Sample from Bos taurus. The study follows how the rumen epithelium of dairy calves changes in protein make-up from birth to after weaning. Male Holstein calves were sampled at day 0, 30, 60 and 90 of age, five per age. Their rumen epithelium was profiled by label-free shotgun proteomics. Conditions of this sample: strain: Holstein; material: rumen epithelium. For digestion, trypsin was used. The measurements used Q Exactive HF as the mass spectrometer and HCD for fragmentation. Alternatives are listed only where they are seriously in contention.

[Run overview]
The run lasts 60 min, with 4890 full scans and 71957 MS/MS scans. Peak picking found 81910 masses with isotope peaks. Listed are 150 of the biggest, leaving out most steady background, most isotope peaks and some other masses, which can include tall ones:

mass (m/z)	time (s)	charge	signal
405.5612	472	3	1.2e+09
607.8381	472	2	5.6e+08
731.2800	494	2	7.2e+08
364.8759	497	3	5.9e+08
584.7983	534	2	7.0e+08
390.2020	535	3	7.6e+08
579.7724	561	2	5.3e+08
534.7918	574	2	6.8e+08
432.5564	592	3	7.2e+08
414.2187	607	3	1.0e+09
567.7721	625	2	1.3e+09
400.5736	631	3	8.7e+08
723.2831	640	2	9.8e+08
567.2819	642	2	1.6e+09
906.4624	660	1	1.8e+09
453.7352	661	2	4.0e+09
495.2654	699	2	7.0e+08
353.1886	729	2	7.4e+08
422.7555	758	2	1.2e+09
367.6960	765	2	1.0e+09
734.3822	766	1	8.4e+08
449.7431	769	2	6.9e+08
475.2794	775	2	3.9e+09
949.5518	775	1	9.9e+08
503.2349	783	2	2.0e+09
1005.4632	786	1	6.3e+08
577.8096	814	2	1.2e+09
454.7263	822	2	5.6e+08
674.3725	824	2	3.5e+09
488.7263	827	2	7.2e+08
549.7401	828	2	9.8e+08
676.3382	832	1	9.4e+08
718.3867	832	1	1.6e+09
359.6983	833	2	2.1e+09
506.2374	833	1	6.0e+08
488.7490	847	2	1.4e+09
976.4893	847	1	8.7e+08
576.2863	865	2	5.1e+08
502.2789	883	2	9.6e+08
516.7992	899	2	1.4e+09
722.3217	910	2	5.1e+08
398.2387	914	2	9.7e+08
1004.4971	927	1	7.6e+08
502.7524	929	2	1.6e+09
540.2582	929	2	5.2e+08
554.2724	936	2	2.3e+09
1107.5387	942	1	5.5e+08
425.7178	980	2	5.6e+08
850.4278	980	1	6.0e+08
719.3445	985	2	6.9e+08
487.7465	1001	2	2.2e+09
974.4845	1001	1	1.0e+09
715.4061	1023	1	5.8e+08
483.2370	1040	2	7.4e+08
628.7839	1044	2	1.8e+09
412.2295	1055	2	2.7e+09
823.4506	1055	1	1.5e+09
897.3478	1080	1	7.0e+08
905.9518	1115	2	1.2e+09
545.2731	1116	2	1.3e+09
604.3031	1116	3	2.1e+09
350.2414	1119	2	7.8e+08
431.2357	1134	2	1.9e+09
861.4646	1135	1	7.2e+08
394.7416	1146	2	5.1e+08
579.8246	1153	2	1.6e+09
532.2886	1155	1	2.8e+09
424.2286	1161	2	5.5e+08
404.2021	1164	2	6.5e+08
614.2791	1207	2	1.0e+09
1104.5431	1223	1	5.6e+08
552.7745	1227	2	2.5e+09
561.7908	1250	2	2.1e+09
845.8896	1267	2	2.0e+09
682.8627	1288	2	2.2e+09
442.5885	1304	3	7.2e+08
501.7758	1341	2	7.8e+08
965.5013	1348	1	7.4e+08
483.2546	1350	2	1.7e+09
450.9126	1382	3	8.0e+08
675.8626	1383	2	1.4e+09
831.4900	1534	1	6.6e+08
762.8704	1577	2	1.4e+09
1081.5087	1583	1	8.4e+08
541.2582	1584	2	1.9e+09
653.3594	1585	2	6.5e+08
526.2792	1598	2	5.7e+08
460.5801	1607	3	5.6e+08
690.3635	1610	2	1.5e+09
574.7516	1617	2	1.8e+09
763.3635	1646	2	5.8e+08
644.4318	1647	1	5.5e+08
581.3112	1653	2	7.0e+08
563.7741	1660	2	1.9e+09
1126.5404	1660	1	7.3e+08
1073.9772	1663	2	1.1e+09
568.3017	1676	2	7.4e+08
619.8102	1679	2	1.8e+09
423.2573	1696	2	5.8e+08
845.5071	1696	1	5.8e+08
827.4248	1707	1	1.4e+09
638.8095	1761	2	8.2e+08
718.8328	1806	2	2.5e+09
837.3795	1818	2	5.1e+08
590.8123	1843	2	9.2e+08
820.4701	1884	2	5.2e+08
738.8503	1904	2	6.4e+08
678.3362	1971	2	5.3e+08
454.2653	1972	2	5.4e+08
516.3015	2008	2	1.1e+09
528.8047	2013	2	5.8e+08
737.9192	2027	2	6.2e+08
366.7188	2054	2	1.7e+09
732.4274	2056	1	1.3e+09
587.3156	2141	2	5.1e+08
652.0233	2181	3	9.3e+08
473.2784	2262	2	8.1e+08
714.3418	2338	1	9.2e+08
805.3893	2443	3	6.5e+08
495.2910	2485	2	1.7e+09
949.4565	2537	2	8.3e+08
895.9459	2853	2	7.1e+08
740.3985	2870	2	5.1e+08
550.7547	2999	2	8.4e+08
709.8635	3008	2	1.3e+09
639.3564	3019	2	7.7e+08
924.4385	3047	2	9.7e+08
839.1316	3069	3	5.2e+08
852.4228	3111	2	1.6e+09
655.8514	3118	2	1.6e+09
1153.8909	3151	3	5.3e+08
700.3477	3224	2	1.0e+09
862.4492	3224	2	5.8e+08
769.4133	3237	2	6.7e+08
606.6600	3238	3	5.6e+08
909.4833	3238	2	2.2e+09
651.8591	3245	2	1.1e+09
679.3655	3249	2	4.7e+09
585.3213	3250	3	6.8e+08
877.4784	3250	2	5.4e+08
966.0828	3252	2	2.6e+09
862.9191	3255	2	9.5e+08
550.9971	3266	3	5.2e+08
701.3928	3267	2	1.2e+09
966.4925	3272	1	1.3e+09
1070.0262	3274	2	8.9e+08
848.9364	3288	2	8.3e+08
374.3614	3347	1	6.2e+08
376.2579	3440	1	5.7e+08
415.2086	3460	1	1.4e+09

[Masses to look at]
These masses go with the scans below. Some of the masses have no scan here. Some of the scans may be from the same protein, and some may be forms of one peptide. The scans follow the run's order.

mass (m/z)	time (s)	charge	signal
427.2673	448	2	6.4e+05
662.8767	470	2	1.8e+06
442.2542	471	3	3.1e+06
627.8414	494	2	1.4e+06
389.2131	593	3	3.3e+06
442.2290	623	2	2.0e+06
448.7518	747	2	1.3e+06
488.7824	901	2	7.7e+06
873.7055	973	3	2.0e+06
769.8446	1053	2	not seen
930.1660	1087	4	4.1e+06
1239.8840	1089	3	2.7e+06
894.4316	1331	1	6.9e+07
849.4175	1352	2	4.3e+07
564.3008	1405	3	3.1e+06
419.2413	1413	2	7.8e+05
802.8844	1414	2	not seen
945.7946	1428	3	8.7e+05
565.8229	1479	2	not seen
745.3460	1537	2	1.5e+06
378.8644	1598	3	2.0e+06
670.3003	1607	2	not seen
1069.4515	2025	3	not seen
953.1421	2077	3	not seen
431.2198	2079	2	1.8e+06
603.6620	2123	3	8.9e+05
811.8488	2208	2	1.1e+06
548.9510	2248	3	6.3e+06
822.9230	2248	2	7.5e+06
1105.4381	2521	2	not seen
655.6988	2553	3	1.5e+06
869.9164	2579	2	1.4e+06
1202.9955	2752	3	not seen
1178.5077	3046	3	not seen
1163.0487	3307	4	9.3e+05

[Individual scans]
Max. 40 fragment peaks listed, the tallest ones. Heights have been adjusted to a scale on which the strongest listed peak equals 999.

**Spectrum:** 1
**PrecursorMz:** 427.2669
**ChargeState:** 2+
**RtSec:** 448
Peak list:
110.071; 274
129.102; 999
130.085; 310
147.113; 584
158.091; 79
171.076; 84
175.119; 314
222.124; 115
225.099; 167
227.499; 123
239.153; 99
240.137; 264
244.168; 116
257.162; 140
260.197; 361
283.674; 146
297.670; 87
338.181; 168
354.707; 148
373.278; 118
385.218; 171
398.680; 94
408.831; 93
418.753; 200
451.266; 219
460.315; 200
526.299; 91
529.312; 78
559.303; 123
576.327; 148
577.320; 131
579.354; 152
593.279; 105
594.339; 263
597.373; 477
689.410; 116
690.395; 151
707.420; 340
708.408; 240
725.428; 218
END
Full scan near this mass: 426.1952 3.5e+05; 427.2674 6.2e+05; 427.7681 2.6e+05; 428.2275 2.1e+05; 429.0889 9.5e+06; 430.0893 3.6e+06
Sequence: KQHSLLK (very high)
From: Small ribosomal subunit protein uS19 (RPS15, Q56K10)
Fragment ions: 147.11 y_1; 260.20 y_2; 373.28 y_3; 460.32 y_4; 597.37 y_5; 725.43 y_6; 257.16 b_2; 594.34 b_5; 297.67 b_5++; 707.42 b_6; 129.10 y_1-H2O; 130.09 y_1-NH3; 579.35 y_5-H2O; 708.41 y_6-NH3; 354.71 y_6-NH3++; 239.15 b_2-H2O; 240.14 b_2-NH3; 576.33 b_5-H2O; 577.32 b_5-NH3; 689.41 b_6-H2O; 690.40 b_6-NH3; 418.75 precursor-NH3++; 225.10 HS internal; 338.18 HSL internal; 451.27 HSLL internal; 110.07 imm. H

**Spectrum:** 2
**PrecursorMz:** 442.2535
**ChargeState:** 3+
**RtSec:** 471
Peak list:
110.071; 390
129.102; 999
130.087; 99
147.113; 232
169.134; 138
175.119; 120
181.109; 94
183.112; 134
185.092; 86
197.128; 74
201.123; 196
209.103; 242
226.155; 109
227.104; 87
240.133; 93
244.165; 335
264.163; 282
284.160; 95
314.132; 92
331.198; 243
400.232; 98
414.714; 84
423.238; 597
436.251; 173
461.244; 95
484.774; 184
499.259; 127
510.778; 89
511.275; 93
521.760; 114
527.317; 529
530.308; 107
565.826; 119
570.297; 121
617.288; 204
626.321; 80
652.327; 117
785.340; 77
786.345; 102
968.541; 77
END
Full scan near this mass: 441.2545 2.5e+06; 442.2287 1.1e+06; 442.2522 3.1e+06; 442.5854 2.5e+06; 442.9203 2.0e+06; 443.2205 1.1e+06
Sequence: EVKPSEKPVSPK (very high)
From: Rho guanine nucleotide exchange factor 7 (ARHGEF7, F1MBM9)
Fragment ions: 147.11 y_1; 244.17 y_2; 331.20 y_3; 527.32 y_5; 264.16 y_5++; 436.25 y_8++; 968.54 y_9; 484.77 y_9++; 129.10 y_1-H2O; 130.09 y_1-NH3; 226.16 y_2-H2O; 652.33 b_6-H2O; 201.12 a_2; 284.16 PVS internal; 314.13 PSE internal

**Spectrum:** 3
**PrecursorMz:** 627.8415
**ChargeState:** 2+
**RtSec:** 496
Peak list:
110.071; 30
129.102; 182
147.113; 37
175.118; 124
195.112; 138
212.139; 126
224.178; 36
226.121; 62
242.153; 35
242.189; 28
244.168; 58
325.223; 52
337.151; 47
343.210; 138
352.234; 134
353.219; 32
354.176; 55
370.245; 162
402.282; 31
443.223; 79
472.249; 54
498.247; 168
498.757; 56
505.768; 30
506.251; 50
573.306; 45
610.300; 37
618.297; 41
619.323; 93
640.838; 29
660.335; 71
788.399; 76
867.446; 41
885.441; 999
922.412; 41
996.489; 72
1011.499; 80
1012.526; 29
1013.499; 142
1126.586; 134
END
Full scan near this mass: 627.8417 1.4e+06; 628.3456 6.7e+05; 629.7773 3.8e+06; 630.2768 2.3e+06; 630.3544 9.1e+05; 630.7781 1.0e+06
Sequence: KLQPQSTEPAR (very high)
From: Hepatoma-derived growth factor-related protein 2 (HDGFL2, F1MT65)
Fragment ions: 175.12 y_1; 343.21 y_3; 472.25 y_4; 573.31 y_5; 660.34 y_6; 788.40 y_7; 885.44 y_8; 443.22 y_8++; 1013.50 y_9; 1126.59 y_10; 242.19 b_2; 370.25 b_3; 867.45 y_8-H2O; 996.49 y_9-NH3; 498.25 y_9-H2O++; 224.18 b_2-H2O; 352.23 b_3-H2O; 353.22 b_3-NH3; 619.32 precursor-NH3++; 226.12 QP internal; 354.18 QPQ internal

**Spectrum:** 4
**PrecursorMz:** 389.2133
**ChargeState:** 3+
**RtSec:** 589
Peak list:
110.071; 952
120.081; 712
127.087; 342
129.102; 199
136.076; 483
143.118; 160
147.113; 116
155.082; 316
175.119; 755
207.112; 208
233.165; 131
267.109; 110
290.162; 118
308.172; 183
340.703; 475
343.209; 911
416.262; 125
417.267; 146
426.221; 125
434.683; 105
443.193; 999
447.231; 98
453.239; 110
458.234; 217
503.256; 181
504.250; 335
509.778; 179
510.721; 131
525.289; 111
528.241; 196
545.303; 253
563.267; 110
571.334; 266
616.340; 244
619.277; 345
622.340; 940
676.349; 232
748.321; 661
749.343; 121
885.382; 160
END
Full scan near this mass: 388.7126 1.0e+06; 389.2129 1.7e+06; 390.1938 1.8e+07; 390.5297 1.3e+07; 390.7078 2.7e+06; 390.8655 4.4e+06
Sequence: FLRPGHDPAR (very high)
From: LLGL scribble cell polarity complex component 2 (LLGL2, A0AAA9SWS7)
Fragment ions: 175.12 y_1; 343.21 y_3; 458.23 y_4; 453.24 y_8++; 509.78 y_9++; 571.33 b_5; 233.17 a_2; 110.07 imm. H; 120.08 imm. F
Probable second peptide in the scan: LGIHEDSQNR, charge 3, m/z 390.19; its peaks: 504.25 y_4; 619.28 y_5; 748.32 y_6; 885.38 y_7

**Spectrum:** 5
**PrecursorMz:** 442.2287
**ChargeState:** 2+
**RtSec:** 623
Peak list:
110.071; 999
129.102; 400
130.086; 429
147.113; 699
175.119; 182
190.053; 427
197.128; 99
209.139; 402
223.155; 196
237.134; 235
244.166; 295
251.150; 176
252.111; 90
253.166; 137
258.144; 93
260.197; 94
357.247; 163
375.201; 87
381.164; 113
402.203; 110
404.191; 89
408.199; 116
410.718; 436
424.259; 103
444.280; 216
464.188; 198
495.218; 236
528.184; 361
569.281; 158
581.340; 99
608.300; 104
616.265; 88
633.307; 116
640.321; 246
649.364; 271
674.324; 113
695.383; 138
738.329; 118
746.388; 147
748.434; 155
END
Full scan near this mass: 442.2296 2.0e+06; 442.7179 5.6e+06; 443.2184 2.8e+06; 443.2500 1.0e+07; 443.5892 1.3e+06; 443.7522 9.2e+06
Sequence: HLDELEK (very high)
From: Utrophin (UTRN, A0AAA9TJR2)
Fragment ions: 147.11 y_1; 633.31 y_5; 746.39 y_6; 251.15 b_2; 495.22 b_4; 608.30 b_5; 129.10 y_1-H2O; 130.09 y_1-NH3; 258.14 y_2-H2O; 223.16 a_2; 110.07 imm. H

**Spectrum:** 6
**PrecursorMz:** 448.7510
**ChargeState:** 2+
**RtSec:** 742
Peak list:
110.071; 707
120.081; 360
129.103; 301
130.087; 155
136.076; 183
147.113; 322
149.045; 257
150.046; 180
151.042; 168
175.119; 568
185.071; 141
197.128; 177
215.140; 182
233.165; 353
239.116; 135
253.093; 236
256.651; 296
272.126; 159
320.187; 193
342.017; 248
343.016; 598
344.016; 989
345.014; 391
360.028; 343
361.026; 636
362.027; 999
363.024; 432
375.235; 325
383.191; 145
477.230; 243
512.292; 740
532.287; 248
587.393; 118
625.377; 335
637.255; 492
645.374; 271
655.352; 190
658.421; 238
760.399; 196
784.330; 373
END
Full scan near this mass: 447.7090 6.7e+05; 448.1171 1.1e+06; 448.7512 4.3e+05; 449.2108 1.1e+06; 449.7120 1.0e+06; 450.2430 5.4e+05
Sequence: GDVIHVTR (very high)
From: Rho guanine nucleotide exchange factor 7 (ARHGEF7, F1MBM9)
Fragment ions: 175.12 y_1; 375.24 y_3; 512.29 y_4; 256.65 y_4++; 625.38 y_5; 272.13 b_3; 110.07 imm. H

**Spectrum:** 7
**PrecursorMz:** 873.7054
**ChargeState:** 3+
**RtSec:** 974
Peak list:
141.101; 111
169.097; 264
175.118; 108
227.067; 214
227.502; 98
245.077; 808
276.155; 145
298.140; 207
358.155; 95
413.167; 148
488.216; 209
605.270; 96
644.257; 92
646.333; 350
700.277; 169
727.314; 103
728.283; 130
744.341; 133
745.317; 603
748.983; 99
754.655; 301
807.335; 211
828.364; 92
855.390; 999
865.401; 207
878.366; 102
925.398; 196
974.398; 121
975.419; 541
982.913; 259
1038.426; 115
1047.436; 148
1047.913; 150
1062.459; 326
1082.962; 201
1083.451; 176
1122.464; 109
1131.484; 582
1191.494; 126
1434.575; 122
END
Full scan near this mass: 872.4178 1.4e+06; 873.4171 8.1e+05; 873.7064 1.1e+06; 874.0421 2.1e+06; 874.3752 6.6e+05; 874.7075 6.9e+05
Sequence: EDLPAEN[+0.9840]GETKNEESPASDEAEEK (very high)
From: Non-histone chromosomal protein HMG-14 (HMGN1, P02316)
Fragment ions: 276.16 y_2; 605.27 y_5; 807.34 y_7; 878.37 y_8; 975.42 y_9; 488.22 y_9++; 1062.46 y_10; 1191.49 y_11; 1434.58 y_13; 925.40 y_17++; 982.91 y_18++; 1047.44 y_19++; 1082.96 y_20++; 1131.48 y_21++; 754.66 y_21+++; 245.08 b_2; 358.16 b_3; 974.40 y_18-NH3++; 1038.43 y_19-H2O++; 1122.46 y_21-H2O++; 227.07 b_2-H2O; 141.10 PA-CO internal; 169.10 PA internal; 298.14 PAE internal; 413.17 PAEN[+0.9840] internal

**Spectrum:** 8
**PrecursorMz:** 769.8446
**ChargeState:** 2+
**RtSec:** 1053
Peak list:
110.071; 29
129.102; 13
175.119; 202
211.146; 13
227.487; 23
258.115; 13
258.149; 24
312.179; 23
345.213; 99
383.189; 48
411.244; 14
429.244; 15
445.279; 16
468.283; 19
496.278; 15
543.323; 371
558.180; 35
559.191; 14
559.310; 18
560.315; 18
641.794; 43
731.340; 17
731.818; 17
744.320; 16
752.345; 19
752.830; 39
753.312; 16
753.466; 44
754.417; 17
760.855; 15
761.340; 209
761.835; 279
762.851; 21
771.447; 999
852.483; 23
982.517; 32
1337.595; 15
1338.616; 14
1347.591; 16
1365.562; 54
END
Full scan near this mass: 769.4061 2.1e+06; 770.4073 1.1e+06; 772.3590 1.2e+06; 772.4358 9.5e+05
Sequence: QEYDESGPSIVHR plus a sodium ion in place of a proton (+21.982 Da), site not determined (low)
From: Actin, cytoplasmic 2 (ACTG1, P63258) (or a close relative), if the peptide is right
Fragment ions: 175.12 y_1; 312.18 y_2; 411.24 y_3; 558.18 b_4; 761.34 precursor-NH3++; 110.07 imm. H; 761.84 precursor-NH3++ iso1

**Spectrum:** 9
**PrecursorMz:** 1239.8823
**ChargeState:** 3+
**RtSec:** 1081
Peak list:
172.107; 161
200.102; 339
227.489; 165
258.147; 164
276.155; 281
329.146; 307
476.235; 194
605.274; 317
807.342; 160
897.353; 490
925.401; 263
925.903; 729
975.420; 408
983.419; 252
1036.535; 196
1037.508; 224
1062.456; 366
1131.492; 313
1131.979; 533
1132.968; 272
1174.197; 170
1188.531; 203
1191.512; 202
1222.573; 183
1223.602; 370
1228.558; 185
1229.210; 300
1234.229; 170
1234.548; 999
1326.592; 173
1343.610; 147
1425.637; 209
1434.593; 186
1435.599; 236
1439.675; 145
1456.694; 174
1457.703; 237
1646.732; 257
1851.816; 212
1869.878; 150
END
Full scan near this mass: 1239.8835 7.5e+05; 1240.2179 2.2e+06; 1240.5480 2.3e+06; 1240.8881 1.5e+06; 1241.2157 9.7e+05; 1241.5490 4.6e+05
Compared with scan 7, the neutral mass is about 1098.53 Da heavier. The peaks in common include that scan's y_5, y_7, y_9, y_10, y_11, y_13, y_17++ and y_21++. Moved by the same mass: that scan's b_2 to 1343.61 (b_12 here), b_3 to 1456.69 (b_13 here).
Sequence: QAEVANQETKEDLPAEN[+0.9840]GETKNEESPASDEAEEK (high)
From: Non-histone chromosomal protein HMG-14 (HMGN1, P02316)
Fragment ions: 276.16 y_2; 476.24 y_4; 605.27 y_5; 807.34 y_7; 975.42 y_9; 1062.46 y_10; 1191.51 y_11; 1434.59 y_13; 925.40 y_17++; 1131.49 y_21++; 200.10 b_2; 329.15 b_3; 1228.56 b_11; 1343.61 b_12; 1456.69 b_13; 258.15 y_2-H2O; 1646.73 y_15-NH3; 1326.59 b_12-NH3; 1439.68 b_13-NH3; 1851.82 b_17-NH3; 172.11 a_2; 1234.23 precursor-NH3+++; 1435.60 y_13 iso1; 1457.70 b_13 iso1

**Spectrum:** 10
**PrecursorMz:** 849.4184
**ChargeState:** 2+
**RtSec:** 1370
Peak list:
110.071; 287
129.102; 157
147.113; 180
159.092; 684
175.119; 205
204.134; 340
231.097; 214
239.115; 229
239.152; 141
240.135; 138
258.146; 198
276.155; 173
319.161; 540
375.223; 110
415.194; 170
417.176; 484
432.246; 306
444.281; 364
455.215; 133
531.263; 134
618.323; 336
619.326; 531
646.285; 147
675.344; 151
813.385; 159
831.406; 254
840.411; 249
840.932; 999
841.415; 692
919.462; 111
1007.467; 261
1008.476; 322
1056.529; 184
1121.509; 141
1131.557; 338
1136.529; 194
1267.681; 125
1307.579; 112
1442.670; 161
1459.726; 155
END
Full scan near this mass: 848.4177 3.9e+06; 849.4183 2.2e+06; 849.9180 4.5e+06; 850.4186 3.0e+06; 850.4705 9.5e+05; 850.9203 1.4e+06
Sequence: HTASSESPQESLPSLK (low)
From: Utrophin (UTRN, A0AAA9TJR2), if the peptide is right
Fragment ions: 147.11 y_1; 444.28 y_4; 1459.73 y_14; 239.12 b_2; 129.10 y_1-H2O; 840.41 precursor-H2O++; 110.07 imm. H

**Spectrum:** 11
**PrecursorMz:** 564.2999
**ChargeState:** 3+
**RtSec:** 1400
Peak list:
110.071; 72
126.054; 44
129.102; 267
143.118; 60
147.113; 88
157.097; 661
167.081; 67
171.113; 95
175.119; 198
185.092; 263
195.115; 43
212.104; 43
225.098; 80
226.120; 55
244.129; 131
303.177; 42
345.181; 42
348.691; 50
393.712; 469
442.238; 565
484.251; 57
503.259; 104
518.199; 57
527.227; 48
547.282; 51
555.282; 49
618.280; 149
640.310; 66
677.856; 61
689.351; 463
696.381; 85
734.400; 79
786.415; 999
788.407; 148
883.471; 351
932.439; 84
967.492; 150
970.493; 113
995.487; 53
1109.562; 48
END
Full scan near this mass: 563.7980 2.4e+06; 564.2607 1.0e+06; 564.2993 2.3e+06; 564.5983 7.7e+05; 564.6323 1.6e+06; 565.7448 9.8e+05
Sequence: AVNPSLAAPSSPSLSHR (high)
From: Tensin-1 (TNS1, Q9GLM4)
Fragment ions: 175.12 y_1; 696.38 y_6; 348.69 y_6++; 967.49 y_9; 484.25 y_9++; 1109.56 y_11; 555.28 y_11++; 171.11 b_2; 143.12 a_2; 110.07 imm. H

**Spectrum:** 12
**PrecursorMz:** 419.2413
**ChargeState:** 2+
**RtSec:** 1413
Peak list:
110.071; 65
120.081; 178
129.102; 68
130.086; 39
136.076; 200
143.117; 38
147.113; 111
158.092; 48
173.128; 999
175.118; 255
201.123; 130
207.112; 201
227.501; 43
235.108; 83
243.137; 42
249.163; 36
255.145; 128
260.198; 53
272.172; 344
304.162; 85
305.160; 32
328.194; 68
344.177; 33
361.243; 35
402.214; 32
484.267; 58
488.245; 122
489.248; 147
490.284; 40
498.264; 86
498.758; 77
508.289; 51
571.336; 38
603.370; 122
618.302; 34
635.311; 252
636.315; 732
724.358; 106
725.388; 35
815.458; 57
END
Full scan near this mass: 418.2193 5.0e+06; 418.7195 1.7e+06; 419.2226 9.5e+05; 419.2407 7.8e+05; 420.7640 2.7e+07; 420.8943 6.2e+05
Sequence: AYLETLK (very high)
From: Utrophin (UTRN, A0AAA9TJR2)
Fragment ions: 147.11 y_1; 260.20 y_2; 361.24 y_3; 490.28 y_4; 603.37 y_5; 235.11 b_2; 129.10 y_1-H2O; 130.09 y_1-NH3; 207.11 a_2; 136.08 imm. Y

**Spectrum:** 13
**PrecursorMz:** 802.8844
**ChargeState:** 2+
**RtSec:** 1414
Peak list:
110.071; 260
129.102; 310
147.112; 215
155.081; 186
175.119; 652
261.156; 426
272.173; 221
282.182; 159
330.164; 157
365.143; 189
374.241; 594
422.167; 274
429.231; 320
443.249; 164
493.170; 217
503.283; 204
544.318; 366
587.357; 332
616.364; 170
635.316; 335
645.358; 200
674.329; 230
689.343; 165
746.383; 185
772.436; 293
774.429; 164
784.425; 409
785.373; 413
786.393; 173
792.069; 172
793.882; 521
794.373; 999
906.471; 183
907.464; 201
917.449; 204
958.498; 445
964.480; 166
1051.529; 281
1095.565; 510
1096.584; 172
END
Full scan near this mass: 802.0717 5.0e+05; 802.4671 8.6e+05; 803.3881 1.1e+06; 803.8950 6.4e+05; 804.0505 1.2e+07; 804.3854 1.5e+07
Sequence: QEHDHWLDQQLR (very high)
From: Serine/threonine-protein phosphatase CPPED1 (CPPED1, Q58DC0)
Fragment ions: 175.12 y_1; 544.32 y_4; 772.44 y_6; 958.50 y_7; 1095.57 y_8; 674.33 y_10++; 493.17 b_4-NH3; 793.88 precursor-H2O++; 794.37 precursor-NH3++; 110.07 imm. H

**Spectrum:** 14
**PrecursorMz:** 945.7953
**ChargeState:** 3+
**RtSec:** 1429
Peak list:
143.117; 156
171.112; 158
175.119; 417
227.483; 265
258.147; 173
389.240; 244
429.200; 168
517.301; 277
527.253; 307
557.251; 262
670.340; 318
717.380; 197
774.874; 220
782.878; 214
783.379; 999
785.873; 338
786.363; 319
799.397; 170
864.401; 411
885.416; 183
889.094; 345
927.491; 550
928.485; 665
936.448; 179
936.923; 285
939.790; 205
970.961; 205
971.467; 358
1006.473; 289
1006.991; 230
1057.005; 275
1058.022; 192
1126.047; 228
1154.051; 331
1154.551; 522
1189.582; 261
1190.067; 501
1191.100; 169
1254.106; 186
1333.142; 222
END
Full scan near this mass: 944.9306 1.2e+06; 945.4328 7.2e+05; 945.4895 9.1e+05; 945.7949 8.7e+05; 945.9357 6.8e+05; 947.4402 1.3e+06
Sequence: AVSAQAGHTAPMRPSYSTQEGLAGYQR isolated at M+1 (high)
From: Tensin-1 (TNS1, Q9GLM4)
Fragment ions: 175.12 y_1; 970.96 y_17++; 1006.47 y_18++; 1057.01 y_19++; 1154.05 y_21++; 1189.58 y_22++; 171.11 b_2; 258.15 b_3; 971.47 b_19++; 143.12 a_2; 939.79 precursor-NH3+++; 1154.55 y_21++ iso1

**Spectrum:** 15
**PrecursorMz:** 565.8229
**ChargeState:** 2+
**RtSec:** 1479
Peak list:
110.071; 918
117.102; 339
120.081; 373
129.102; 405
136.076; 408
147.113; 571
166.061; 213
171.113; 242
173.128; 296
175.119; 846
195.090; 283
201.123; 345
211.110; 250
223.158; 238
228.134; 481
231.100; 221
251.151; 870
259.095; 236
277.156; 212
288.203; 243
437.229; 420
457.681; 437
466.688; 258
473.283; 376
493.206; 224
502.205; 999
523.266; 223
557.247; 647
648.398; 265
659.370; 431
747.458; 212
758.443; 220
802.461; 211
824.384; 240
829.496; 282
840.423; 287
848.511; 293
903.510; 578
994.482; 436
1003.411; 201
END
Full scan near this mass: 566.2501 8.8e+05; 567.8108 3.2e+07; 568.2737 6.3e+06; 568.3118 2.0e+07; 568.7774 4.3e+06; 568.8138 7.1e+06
Sequence: VQTLQTALEK (high)
From: Homeobox protein cut-like (CUX1, F1N693)
Fragment ions: 147.11 y_1; 802.46 y_7; 903.51 y_8; 228.13 b_2; 129.10 y_1-H2O; 211.11 b_2-NH3

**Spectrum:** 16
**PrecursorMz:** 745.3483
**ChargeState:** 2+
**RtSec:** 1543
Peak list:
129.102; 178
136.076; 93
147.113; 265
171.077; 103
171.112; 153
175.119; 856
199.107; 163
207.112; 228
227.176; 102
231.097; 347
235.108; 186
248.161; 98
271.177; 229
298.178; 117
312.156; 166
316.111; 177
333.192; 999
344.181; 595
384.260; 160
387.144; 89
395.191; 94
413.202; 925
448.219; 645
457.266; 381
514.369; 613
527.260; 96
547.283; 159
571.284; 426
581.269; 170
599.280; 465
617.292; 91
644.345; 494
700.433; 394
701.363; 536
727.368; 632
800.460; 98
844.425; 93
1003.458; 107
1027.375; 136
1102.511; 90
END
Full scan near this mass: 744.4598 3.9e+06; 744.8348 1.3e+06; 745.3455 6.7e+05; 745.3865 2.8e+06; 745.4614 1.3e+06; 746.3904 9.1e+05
Sequence: AYATSQQMYEAVK (low)
From: MICOS complex subunit MIC27 (APOL, Q3SZ27), if the peptide is right
Fragment ions: 147.11 y_1; 235.11 b_2; 129.10 y_1-H2O; 207.11 a_2; 136.08 imm. Y

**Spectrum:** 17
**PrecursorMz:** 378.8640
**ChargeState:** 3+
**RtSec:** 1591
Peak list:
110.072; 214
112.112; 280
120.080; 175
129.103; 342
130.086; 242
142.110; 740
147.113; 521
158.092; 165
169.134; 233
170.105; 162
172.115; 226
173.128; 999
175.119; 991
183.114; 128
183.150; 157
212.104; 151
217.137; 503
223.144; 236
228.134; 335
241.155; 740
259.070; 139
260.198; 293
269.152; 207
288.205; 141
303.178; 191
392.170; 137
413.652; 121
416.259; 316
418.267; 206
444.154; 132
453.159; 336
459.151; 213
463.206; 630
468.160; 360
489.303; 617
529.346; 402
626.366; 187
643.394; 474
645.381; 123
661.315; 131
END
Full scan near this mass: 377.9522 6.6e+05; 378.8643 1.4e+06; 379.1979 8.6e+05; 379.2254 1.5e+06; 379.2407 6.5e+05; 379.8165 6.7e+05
Sequence: MLMNHTFIK (high)
From: Dual specificity mitogen-activated protein kinase kinase 2 (MAP2K2, Q17QH2)
Fragment ions: 147.11 y_1; 260.20 y_2; 645.38 y_5; 129.10 y_1-H2O; 130.09 y_1-NH3; 217.14 a_2; 110.07 imm. H; 120.08 imm. F

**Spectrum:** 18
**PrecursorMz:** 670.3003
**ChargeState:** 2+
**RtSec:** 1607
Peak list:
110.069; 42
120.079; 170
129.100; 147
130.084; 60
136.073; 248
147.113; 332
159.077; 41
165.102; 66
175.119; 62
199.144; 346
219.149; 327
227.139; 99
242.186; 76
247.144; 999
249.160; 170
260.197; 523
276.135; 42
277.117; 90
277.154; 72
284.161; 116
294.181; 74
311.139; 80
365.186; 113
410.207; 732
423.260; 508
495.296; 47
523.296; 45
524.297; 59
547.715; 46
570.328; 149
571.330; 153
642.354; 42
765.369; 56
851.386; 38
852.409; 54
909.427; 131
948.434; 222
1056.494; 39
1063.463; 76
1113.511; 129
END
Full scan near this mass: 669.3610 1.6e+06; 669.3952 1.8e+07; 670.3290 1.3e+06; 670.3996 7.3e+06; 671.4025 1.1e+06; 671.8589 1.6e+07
Sequence: FQDPC[+57.0215]SVAQMR isolated at M+1 (moderate)
From: Utrophin (UTRN, A0AAA9TJR2), if the peptide is right
Fragment ions: 175.12 y_1; 851.39 y_7; 948.43 y_8; 1063.46 y_9; 276.14 b_2; 120.08 imm. F

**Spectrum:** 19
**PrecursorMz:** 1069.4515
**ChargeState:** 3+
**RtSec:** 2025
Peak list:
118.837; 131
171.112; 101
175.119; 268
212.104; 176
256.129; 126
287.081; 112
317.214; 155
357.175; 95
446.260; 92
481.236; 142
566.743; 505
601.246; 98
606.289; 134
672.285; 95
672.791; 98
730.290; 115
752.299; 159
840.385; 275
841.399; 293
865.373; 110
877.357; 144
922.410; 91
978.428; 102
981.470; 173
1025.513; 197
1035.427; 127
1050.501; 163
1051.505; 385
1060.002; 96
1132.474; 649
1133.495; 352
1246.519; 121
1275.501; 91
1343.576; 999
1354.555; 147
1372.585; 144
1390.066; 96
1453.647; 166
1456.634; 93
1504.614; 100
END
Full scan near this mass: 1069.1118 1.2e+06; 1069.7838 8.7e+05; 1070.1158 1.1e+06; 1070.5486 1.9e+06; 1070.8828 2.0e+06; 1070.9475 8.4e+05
Sequence: unknown

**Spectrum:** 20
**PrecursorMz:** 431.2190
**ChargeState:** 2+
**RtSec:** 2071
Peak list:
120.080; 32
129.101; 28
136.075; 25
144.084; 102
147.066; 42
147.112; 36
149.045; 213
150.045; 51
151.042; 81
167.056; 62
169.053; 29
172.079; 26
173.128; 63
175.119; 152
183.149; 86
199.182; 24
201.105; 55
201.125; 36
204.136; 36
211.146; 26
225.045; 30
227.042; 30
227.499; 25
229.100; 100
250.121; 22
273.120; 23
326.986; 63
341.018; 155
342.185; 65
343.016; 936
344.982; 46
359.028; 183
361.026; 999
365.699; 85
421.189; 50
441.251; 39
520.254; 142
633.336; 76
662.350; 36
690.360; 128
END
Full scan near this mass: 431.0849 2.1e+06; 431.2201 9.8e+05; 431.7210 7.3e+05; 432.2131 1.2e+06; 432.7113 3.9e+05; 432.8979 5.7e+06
Sequence: PFPVMDR (very low)
From: Complement component 4A (C4A, A0AAA9S3H4), if the peptide is right
Fragment ions: 175.12 y_1; 421.19 y_3; 520.25 y_4; 342.19 b_3; 441.25 b_4; 273.12 y_2-NH3; 120.08 imm. F

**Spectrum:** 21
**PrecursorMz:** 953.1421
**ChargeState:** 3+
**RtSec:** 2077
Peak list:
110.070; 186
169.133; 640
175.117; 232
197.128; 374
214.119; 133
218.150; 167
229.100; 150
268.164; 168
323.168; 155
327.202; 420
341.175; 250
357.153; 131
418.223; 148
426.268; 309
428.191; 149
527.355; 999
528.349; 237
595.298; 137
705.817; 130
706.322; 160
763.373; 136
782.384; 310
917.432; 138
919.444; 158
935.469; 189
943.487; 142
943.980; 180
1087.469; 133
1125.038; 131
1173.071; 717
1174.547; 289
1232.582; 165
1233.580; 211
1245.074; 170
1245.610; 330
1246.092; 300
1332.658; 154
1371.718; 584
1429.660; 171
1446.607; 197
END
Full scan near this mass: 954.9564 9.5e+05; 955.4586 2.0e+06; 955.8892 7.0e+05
Sequence: GLPVGSPPDSVVSPHHTSEDSELIAEAK isolated at M+2 (low)
From: Utrophin (UTRN, A0AAA9TJR2), if the peptide is right
Fragment ions: 218.15 y_2; 418.22 y_4; 1429.66 y_13; 1173.07 y_22++; 1245.07 y_24++; 268.16 b_3; 782.38 b_16++; 1174.55 y_11-NH3; 706.32 y_13-H2O++; 1246.09 b_25-H2O++; 341.18 PVGS internal; 595.30 PPDSVV internal; 110.07 imm. H

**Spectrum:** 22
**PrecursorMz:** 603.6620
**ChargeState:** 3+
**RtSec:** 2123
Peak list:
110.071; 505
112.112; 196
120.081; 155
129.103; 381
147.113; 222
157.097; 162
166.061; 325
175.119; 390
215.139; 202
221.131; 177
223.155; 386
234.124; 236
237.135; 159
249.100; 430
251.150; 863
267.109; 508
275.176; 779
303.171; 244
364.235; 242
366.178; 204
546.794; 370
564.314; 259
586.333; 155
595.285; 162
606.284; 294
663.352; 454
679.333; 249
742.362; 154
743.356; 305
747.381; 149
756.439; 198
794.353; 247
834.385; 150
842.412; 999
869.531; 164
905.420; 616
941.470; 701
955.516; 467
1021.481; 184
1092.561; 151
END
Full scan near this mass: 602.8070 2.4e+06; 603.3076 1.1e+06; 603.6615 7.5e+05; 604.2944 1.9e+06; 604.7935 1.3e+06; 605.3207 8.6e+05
Sequence: GVLDVPAC[+57.0215]QIAVRPEGK (high)
From: 1-phosphatidylinositol 4,5-bisphosphate phosphodiesterase gamma-1 (PLCG1, P08487)
Fragment ions: 147.11 y_1; 586.33 y_5; 756.44 y_7; 869.53 y_8; 663.35 y_12++; 157.10 b_2; 129.10 a_2
Probable second peptide in the scan: EHVYDLFER, charge 2, m/z 604.29; its peaks: 175.12 y_1; 267.11 b_2; 366.18 b_3; 564.31 y_4; 842.41 y_6; 941.47 y_7

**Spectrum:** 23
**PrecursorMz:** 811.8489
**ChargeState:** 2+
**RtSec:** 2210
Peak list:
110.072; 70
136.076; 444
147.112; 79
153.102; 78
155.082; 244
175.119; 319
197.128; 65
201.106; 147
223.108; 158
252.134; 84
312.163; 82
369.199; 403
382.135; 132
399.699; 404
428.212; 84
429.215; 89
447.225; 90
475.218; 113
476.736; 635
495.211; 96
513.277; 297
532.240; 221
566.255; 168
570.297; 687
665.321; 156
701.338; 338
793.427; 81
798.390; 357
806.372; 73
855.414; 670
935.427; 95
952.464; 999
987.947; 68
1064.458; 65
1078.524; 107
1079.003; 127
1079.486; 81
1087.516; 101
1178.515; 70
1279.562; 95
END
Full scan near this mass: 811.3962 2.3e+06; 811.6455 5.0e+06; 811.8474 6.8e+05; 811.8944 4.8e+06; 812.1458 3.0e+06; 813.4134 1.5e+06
Sequence: DDITNEEYGEFYK (high)
From: Heat shock protein HSP 90-alpha (HSP90AA1, Q76LV2)
Fragment ions: 147.11 y_1; 806.37 y_6; 935.43 y_7; 1064.46 y_8; 1178.52 y_9; 1279.56 y_10; 136.08 imm. Y

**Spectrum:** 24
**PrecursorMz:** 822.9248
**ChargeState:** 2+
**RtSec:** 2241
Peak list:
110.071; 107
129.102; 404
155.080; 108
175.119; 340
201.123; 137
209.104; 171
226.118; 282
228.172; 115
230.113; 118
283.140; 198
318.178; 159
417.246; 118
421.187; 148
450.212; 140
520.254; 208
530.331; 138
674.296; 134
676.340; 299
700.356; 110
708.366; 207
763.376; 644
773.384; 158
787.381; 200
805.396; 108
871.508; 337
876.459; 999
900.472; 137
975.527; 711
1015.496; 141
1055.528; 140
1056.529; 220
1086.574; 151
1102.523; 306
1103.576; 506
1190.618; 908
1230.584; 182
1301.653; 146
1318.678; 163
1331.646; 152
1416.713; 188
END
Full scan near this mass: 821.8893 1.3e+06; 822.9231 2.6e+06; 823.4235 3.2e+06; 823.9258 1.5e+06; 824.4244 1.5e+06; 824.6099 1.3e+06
Sequence: TAGPQSQVLSGVVMDR (very high)
From: Alpha-adducin (ADD1, A0A3Q1MTX3)
Fragment ions: 175.12 y_1; 421.19 y_3; 520.25 y_4; 676.34 y_6; 763.38 y_7; 876.46 y_8; 975.53 y_9; 1103.58 y_10; 1190.62 y_11; 1318.68 y_12; 708.37 y_13++; 230.11 b_3; 1301.65 y_12-NH3; 155.08 b_2-H2O; 201.12 LS internal; 226.12 PQ internal; 283.14 GPQ internal
Probable second peptide in the scan: VKDTDDVPMILVGNK, charge 2, m/z 822.44; its peaks: 228.17 b_2; 318.18 y_3; 417.25 y_4; 530.33 y_5; 674.30 b_6; 871.51 y_8

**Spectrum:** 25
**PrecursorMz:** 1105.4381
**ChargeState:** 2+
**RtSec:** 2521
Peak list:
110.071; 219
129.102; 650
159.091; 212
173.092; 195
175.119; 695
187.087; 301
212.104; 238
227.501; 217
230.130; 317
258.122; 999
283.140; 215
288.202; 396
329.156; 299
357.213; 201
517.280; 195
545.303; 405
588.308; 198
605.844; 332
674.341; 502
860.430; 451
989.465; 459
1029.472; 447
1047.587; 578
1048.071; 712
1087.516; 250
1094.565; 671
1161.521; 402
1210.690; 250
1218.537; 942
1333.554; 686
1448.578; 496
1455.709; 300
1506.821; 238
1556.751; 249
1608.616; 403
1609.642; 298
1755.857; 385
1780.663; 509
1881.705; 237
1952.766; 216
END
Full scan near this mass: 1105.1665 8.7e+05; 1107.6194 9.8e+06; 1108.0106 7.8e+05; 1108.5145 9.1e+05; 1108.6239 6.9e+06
Sequence: AWATGDC[+57.0215]DN[+0.9840]GGDEWEQEIR (very high)
From: Serine/threonine-protein phosphatase CPPED1 (CPPED1, Q58DC0)
Fragment ions: 175.12 y_1; 288.20 y_2; 545.30 y_4; 674.34 y_5; 860.43 y_6; 989.47 y_7; 1161.52 y_9; 1218.54 y_10; 1333.55 y_11; 1448.58 y_12; 1608.62 y_13; 1780.66 y_15; 1881.71 y_16; 1952.77 y_17; 258.12 b_2; 329.16 b_3; 230.13 a_2; 173.09 AT internal; 159.09 imm. W

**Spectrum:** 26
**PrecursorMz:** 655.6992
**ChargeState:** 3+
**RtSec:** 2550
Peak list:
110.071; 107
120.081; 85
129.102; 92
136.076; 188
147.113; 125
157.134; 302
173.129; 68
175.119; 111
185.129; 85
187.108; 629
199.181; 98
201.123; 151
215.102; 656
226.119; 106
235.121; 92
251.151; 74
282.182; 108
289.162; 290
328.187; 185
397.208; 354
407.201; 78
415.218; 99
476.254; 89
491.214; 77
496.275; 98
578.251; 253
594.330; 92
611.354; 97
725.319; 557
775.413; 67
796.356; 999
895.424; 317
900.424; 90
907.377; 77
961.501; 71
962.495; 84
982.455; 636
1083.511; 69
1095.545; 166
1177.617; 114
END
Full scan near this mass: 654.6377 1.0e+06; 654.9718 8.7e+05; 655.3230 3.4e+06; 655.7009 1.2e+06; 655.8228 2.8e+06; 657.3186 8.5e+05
Sequence: unknown

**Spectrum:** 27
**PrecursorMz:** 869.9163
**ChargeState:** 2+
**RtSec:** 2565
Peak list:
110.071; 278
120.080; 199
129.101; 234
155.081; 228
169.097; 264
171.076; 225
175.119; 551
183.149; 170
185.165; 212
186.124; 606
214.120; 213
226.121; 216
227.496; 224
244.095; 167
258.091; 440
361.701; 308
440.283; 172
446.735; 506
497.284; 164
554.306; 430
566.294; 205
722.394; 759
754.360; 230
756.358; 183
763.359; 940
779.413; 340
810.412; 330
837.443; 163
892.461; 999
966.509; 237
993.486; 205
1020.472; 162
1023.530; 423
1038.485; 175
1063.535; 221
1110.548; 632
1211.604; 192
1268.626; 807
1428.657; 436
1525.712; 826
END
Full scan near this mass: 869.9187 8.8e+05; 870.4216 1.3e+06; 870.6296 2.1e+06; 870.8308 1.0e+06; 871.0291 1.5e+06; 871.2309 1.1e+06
Sequence: NVPC[+57.0215]GTSGGVMIYIDR (very high)
From: Erlin (ERLIN1, G3N0U8)
Fragment ions: 175.12 y_1; 566.29 y_4; 810.41 y_6; 966.51 y_8; 1023.53 y_9; 1110.55 y_10; 1211.60 y_11; 1268.63 y_12; 1428.66 y_13; 1525.71 y_14; 763.36 y_14++; 214.12 b_2; 892.46 y_7-NH3; 754.36 y_14-H2O++; 186.12 a_2; 258.09 PC[+57.0215] internal

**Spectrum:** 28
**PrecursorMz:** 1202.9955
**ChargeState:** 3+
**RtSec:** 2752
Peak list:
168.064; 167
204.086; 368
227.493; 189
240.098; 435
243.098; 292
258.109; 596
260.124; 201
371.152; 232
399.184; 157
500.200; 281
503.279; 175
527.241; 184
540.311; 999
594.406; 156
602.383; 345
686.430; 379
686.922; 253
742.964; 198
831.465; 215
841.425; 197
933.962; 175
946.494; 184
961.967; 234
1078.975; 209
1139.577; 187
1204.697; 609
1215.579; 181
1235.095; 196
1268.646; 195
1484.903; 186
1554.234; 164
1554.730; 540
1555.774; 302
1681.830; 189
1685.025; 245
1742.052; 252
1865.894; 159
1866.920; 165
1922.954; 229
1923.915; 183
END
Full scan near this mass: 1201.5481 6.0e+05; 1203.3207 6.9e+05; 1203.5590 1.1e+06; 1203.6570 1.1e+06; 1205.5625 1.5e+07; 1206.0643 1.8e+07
Sequence: RKPVLPALTINPAIAEGPSPTSEGASEAHLVDLQK (low)
From: Dual specificity mitogen-activated protein kinase kinase 2 (MAP2K2, Q17QH2), if the peptide is right
Fragment ions: 503.28 y_4; 1681.83 y_16; 841.43 y_16++; 1865.89 y_18; 1922.95 y_19; 961.97 y_19++; 594.41 b_5; 602.38 b_11++; 686.43 b_13++; 1484.90 b_14; 742.96 b_14++; 1685.03 b_16; 1742.05 b_17; 240.10 AEG-H2O internal; 258.11 AEG internal; 371.15 EGPS internal

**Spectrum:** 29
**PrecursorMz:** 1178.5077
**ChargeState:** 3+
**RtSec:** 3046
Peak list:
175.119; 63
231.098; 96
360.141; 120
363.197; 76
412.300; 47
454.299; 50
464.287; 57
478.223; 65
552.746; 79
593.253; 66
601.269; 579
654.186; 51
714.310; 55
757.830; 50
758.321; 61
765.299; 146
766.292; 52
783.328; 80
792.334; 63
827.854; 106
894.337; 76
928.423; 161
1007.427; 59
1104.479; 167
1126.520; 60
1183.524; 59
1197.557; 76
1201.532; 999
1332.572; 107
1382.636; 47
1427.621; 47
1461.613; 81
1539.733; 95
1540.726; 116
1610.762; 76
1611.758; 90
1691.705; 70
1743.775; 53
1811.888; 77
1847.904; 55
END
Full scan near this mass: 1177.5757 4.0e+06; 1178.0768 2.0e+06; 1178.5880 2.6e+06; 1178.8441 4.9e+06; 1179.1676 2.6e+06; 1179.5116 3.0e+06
Sequence: LGLGIDEDDPTADDSSAAVTEEMPPLEGDDDTSR (very high)
From: Heat shock protein HSP 90-alpha (HSP90AA1, Q76LV2)
Fragment ions: 175.12 y_1; 363.20 y_3; 478.22 y_4; 593.25 y_5; 765.30 y_7; 894.34 y_8; 1007.43 y_9; 1104.48 y_10; 552.75 y_10++; 1201.53 y_11; 601.27 y_11++; 1332.57 y_12; 1461.61 y_13; 1691.71 y_15; 454.30 b_5; 928.42 b_9; 1126.52 b_11; 1197.56 b_12; 1427.62 b_14; 1183.52 y_11-H2O; 231.10 TE internal; 360.14 TEE internal

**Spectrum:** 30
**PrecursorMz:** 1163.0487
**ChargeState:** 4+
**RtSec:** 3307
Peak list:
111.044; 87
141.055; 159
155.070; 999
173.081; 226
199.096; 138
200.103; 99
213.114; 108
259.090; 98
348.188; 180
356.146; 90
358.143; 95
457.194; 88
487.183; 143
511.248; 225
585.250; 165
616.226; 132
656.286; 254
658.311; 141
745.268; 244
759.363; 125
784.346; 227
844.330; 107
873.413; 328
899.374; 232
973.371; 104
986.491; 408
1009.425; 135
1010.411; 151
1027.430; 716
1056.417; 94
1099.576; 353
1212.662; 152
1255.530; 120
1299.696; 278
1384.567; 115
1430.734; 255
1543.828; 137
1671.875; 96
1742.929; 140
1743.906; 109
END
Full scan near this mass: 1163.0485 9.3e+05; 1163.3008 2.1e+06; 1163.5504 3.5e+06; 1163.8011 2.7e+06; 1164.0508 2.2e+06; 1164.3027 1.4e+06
Sequence: PEETQAQDQPMEEEEVETFAFQAEIAQLMSLIINTFYSNK (very high)
From: Heat shock protein HSP 90-alpha (HSP90AA1, Q76LV2)
Fragment ions: 348.19 y_3; 511.25 y_4; 658.31 y_5; 759.36 y_6; 873.41 y_7; 986.49 y_8; 1099.58 y_9; 1212.66 y_10; 1299.70 y_11; 1430.73 y_12; 1543.83 y_13; 1671.88 y_14; 1742.93 y_15; 356.15 b_3; 457.19 b_4; 585.25 b_5; 656.29 b_6; 784.35 b_7; 899.37 b_8; 1027.43 b_9; 1255.53 b_11; 1384.57 b_12; 1009.43 b_9-H2O; 1010.41 b_9-NH3; 200.10 QA internal; 259.09 EE internal; 358.14 PME internal; 487.18 PMEE internal; 616.23 PMEEE internal; 745.27 PMEEEE internal

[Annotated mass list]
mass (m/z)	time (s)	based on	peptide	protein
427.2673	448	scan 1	KQHSLLK	RPS15
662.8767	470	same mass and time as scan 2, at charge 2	EVKPSEKPVSPK	ARHGEF7
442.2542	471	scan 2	EVKPSEKPVSPK	ARHGEF7
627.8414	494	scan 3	KLQPQSTEPAR	HDGFL2
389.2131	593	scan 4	FLRPGHDPAR	LLGL2
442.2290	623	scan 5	HLDELEK	UTRN
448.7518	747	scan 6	GDVIHVTR	ARHGEF7
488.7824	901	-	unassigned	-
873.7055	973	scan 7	EDLPAEN[+0.9840]GETKNEESPASDEAEEK	HMGN1
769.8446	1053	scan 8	QEYDESGPSIVHR + a sodium ion in place of a proton (+21.982 Da) (site open) (only a guess)	ACTG1 (or a close relative), if the peptide is right
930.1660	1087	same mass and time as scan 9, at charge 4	QAEVANQETKEDLPAEN[+0.9840]GETKNEESPASDEAEEK	HMGN1
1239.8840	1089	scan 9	QAEVANQETKEDLPAEN[+0.9840]GETKNEESPASDEAEEK	HMGN1
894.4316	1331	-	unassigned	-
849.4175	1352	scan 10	HTASSESPQESLPSLK (uncertain)	UTRN, if the peptide is right
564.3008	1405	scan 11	AVNPSLAAPSSPSLSHR	TNS1
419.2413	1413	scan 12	AYLETLK	UTRN
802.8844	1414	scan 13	QEHDHWLDQQLR	CPPED1
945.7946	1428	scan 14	AVSAQAGHTAPMRPSYSTQEGLAGYQR isolated at M+1	TNS1
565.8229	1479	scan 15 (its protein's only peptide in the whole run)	VQTLQTALEK	CUX1 (rests on one peptide)
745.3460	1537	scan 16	AYATSQQMYEAVK (uncertain)	APOL, if the peptide is right
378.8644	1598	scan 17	MLMNHTFIK	MAP2K2
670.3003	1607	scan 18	FQDPC[+57.0215]SVAQMR isolated at M+1 (uncertain)	UTRN, if the peptide is right
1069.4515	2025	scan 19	unassigned	-
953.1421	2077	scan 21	GLPVGSPPDSVVSPHHTSEDSELIAEAK isolated at M+2 (uncertain)	UTRN, if the peptide is right
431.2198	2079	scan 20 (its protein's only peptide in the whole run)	PFPVMDR (only a guess)	C4A, if the peptide is right (rests on one peptide)
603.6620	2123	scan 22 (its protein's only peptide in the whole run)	GVLDVPAC[+57.0215]QIAVRPEGK	PLCG1 (rests on one peptide)
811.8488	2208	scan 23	DDITNEEYGEFYK	HSP90AA1
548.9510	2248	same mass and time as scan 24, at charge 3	TAGPQSQVLSGVVMDR	ADD1
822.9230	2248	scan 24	TAGPQSQVLSGVVMDR	ADD1
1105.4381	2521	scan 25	AWATGDC[+57.0215]DN[+0.9840]GGDEWEQEIR	CPPED1
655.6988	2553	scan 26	unassigned	-
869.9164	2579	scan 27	NVPC[+57.0215]GTSGGVMIYIDR	ERLIN1
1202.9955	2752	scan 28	RKPVLPALTINPAIAEGPSPTSEGASEAHLVDLQK (uncertain)	MAP2K2, if the peptide is right
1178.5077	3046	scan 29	LGLGIDEDDPTADDSSAAVTEEMPPLEGDDDTSR	HSP90AA1
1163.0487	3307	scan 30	PEETQAQDQPMEEEEVETFAFQAEIAQLMSLIINTFYSNK	HSP90AA1

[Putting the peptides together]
- Scans 2 and 6: 2 peptides of Rho guanine nucleotide exchange factor 7 (ARHGEF7, F1MBM9). These scans cover residues 187-194 and 219-230 of its 862 residues.
- Scans 5 and 12: 2 peptides of Utrophin (UTRN, A0AAA9TJR2). These scans cover residues 811-817 and 916-922 of its 3439 residues. Scans 10, 18 and 21 may belong here too.
- Scans 7 and 9: 2 peptides of Non-histone chromosomal protein HMG-14 (HMGN1, P02316). These scans cover residues 63-96 of its 101 residues.
- Scans 11 and 14: 2 peptides of Tensin-1 (TNS1, Q9GLM4). These scans cover residues 692-718 and 1347-1363 of its 1883 residues.
- Scans 13 and 25: 2 peptides of Serine/threonine-protein phosphatase CPPED1 (CPPED1, Q58DC0). These scans cover residues 48-66 and 179-190 of its 313 residues.
- Scans 23, 29 and 30: 3 peptides of Heat shock protein HSP 90-alpha (HSP90AA1, Q76LV2). These scans cover residues 2-41, 303-315 and 695-728 of its 733 residues.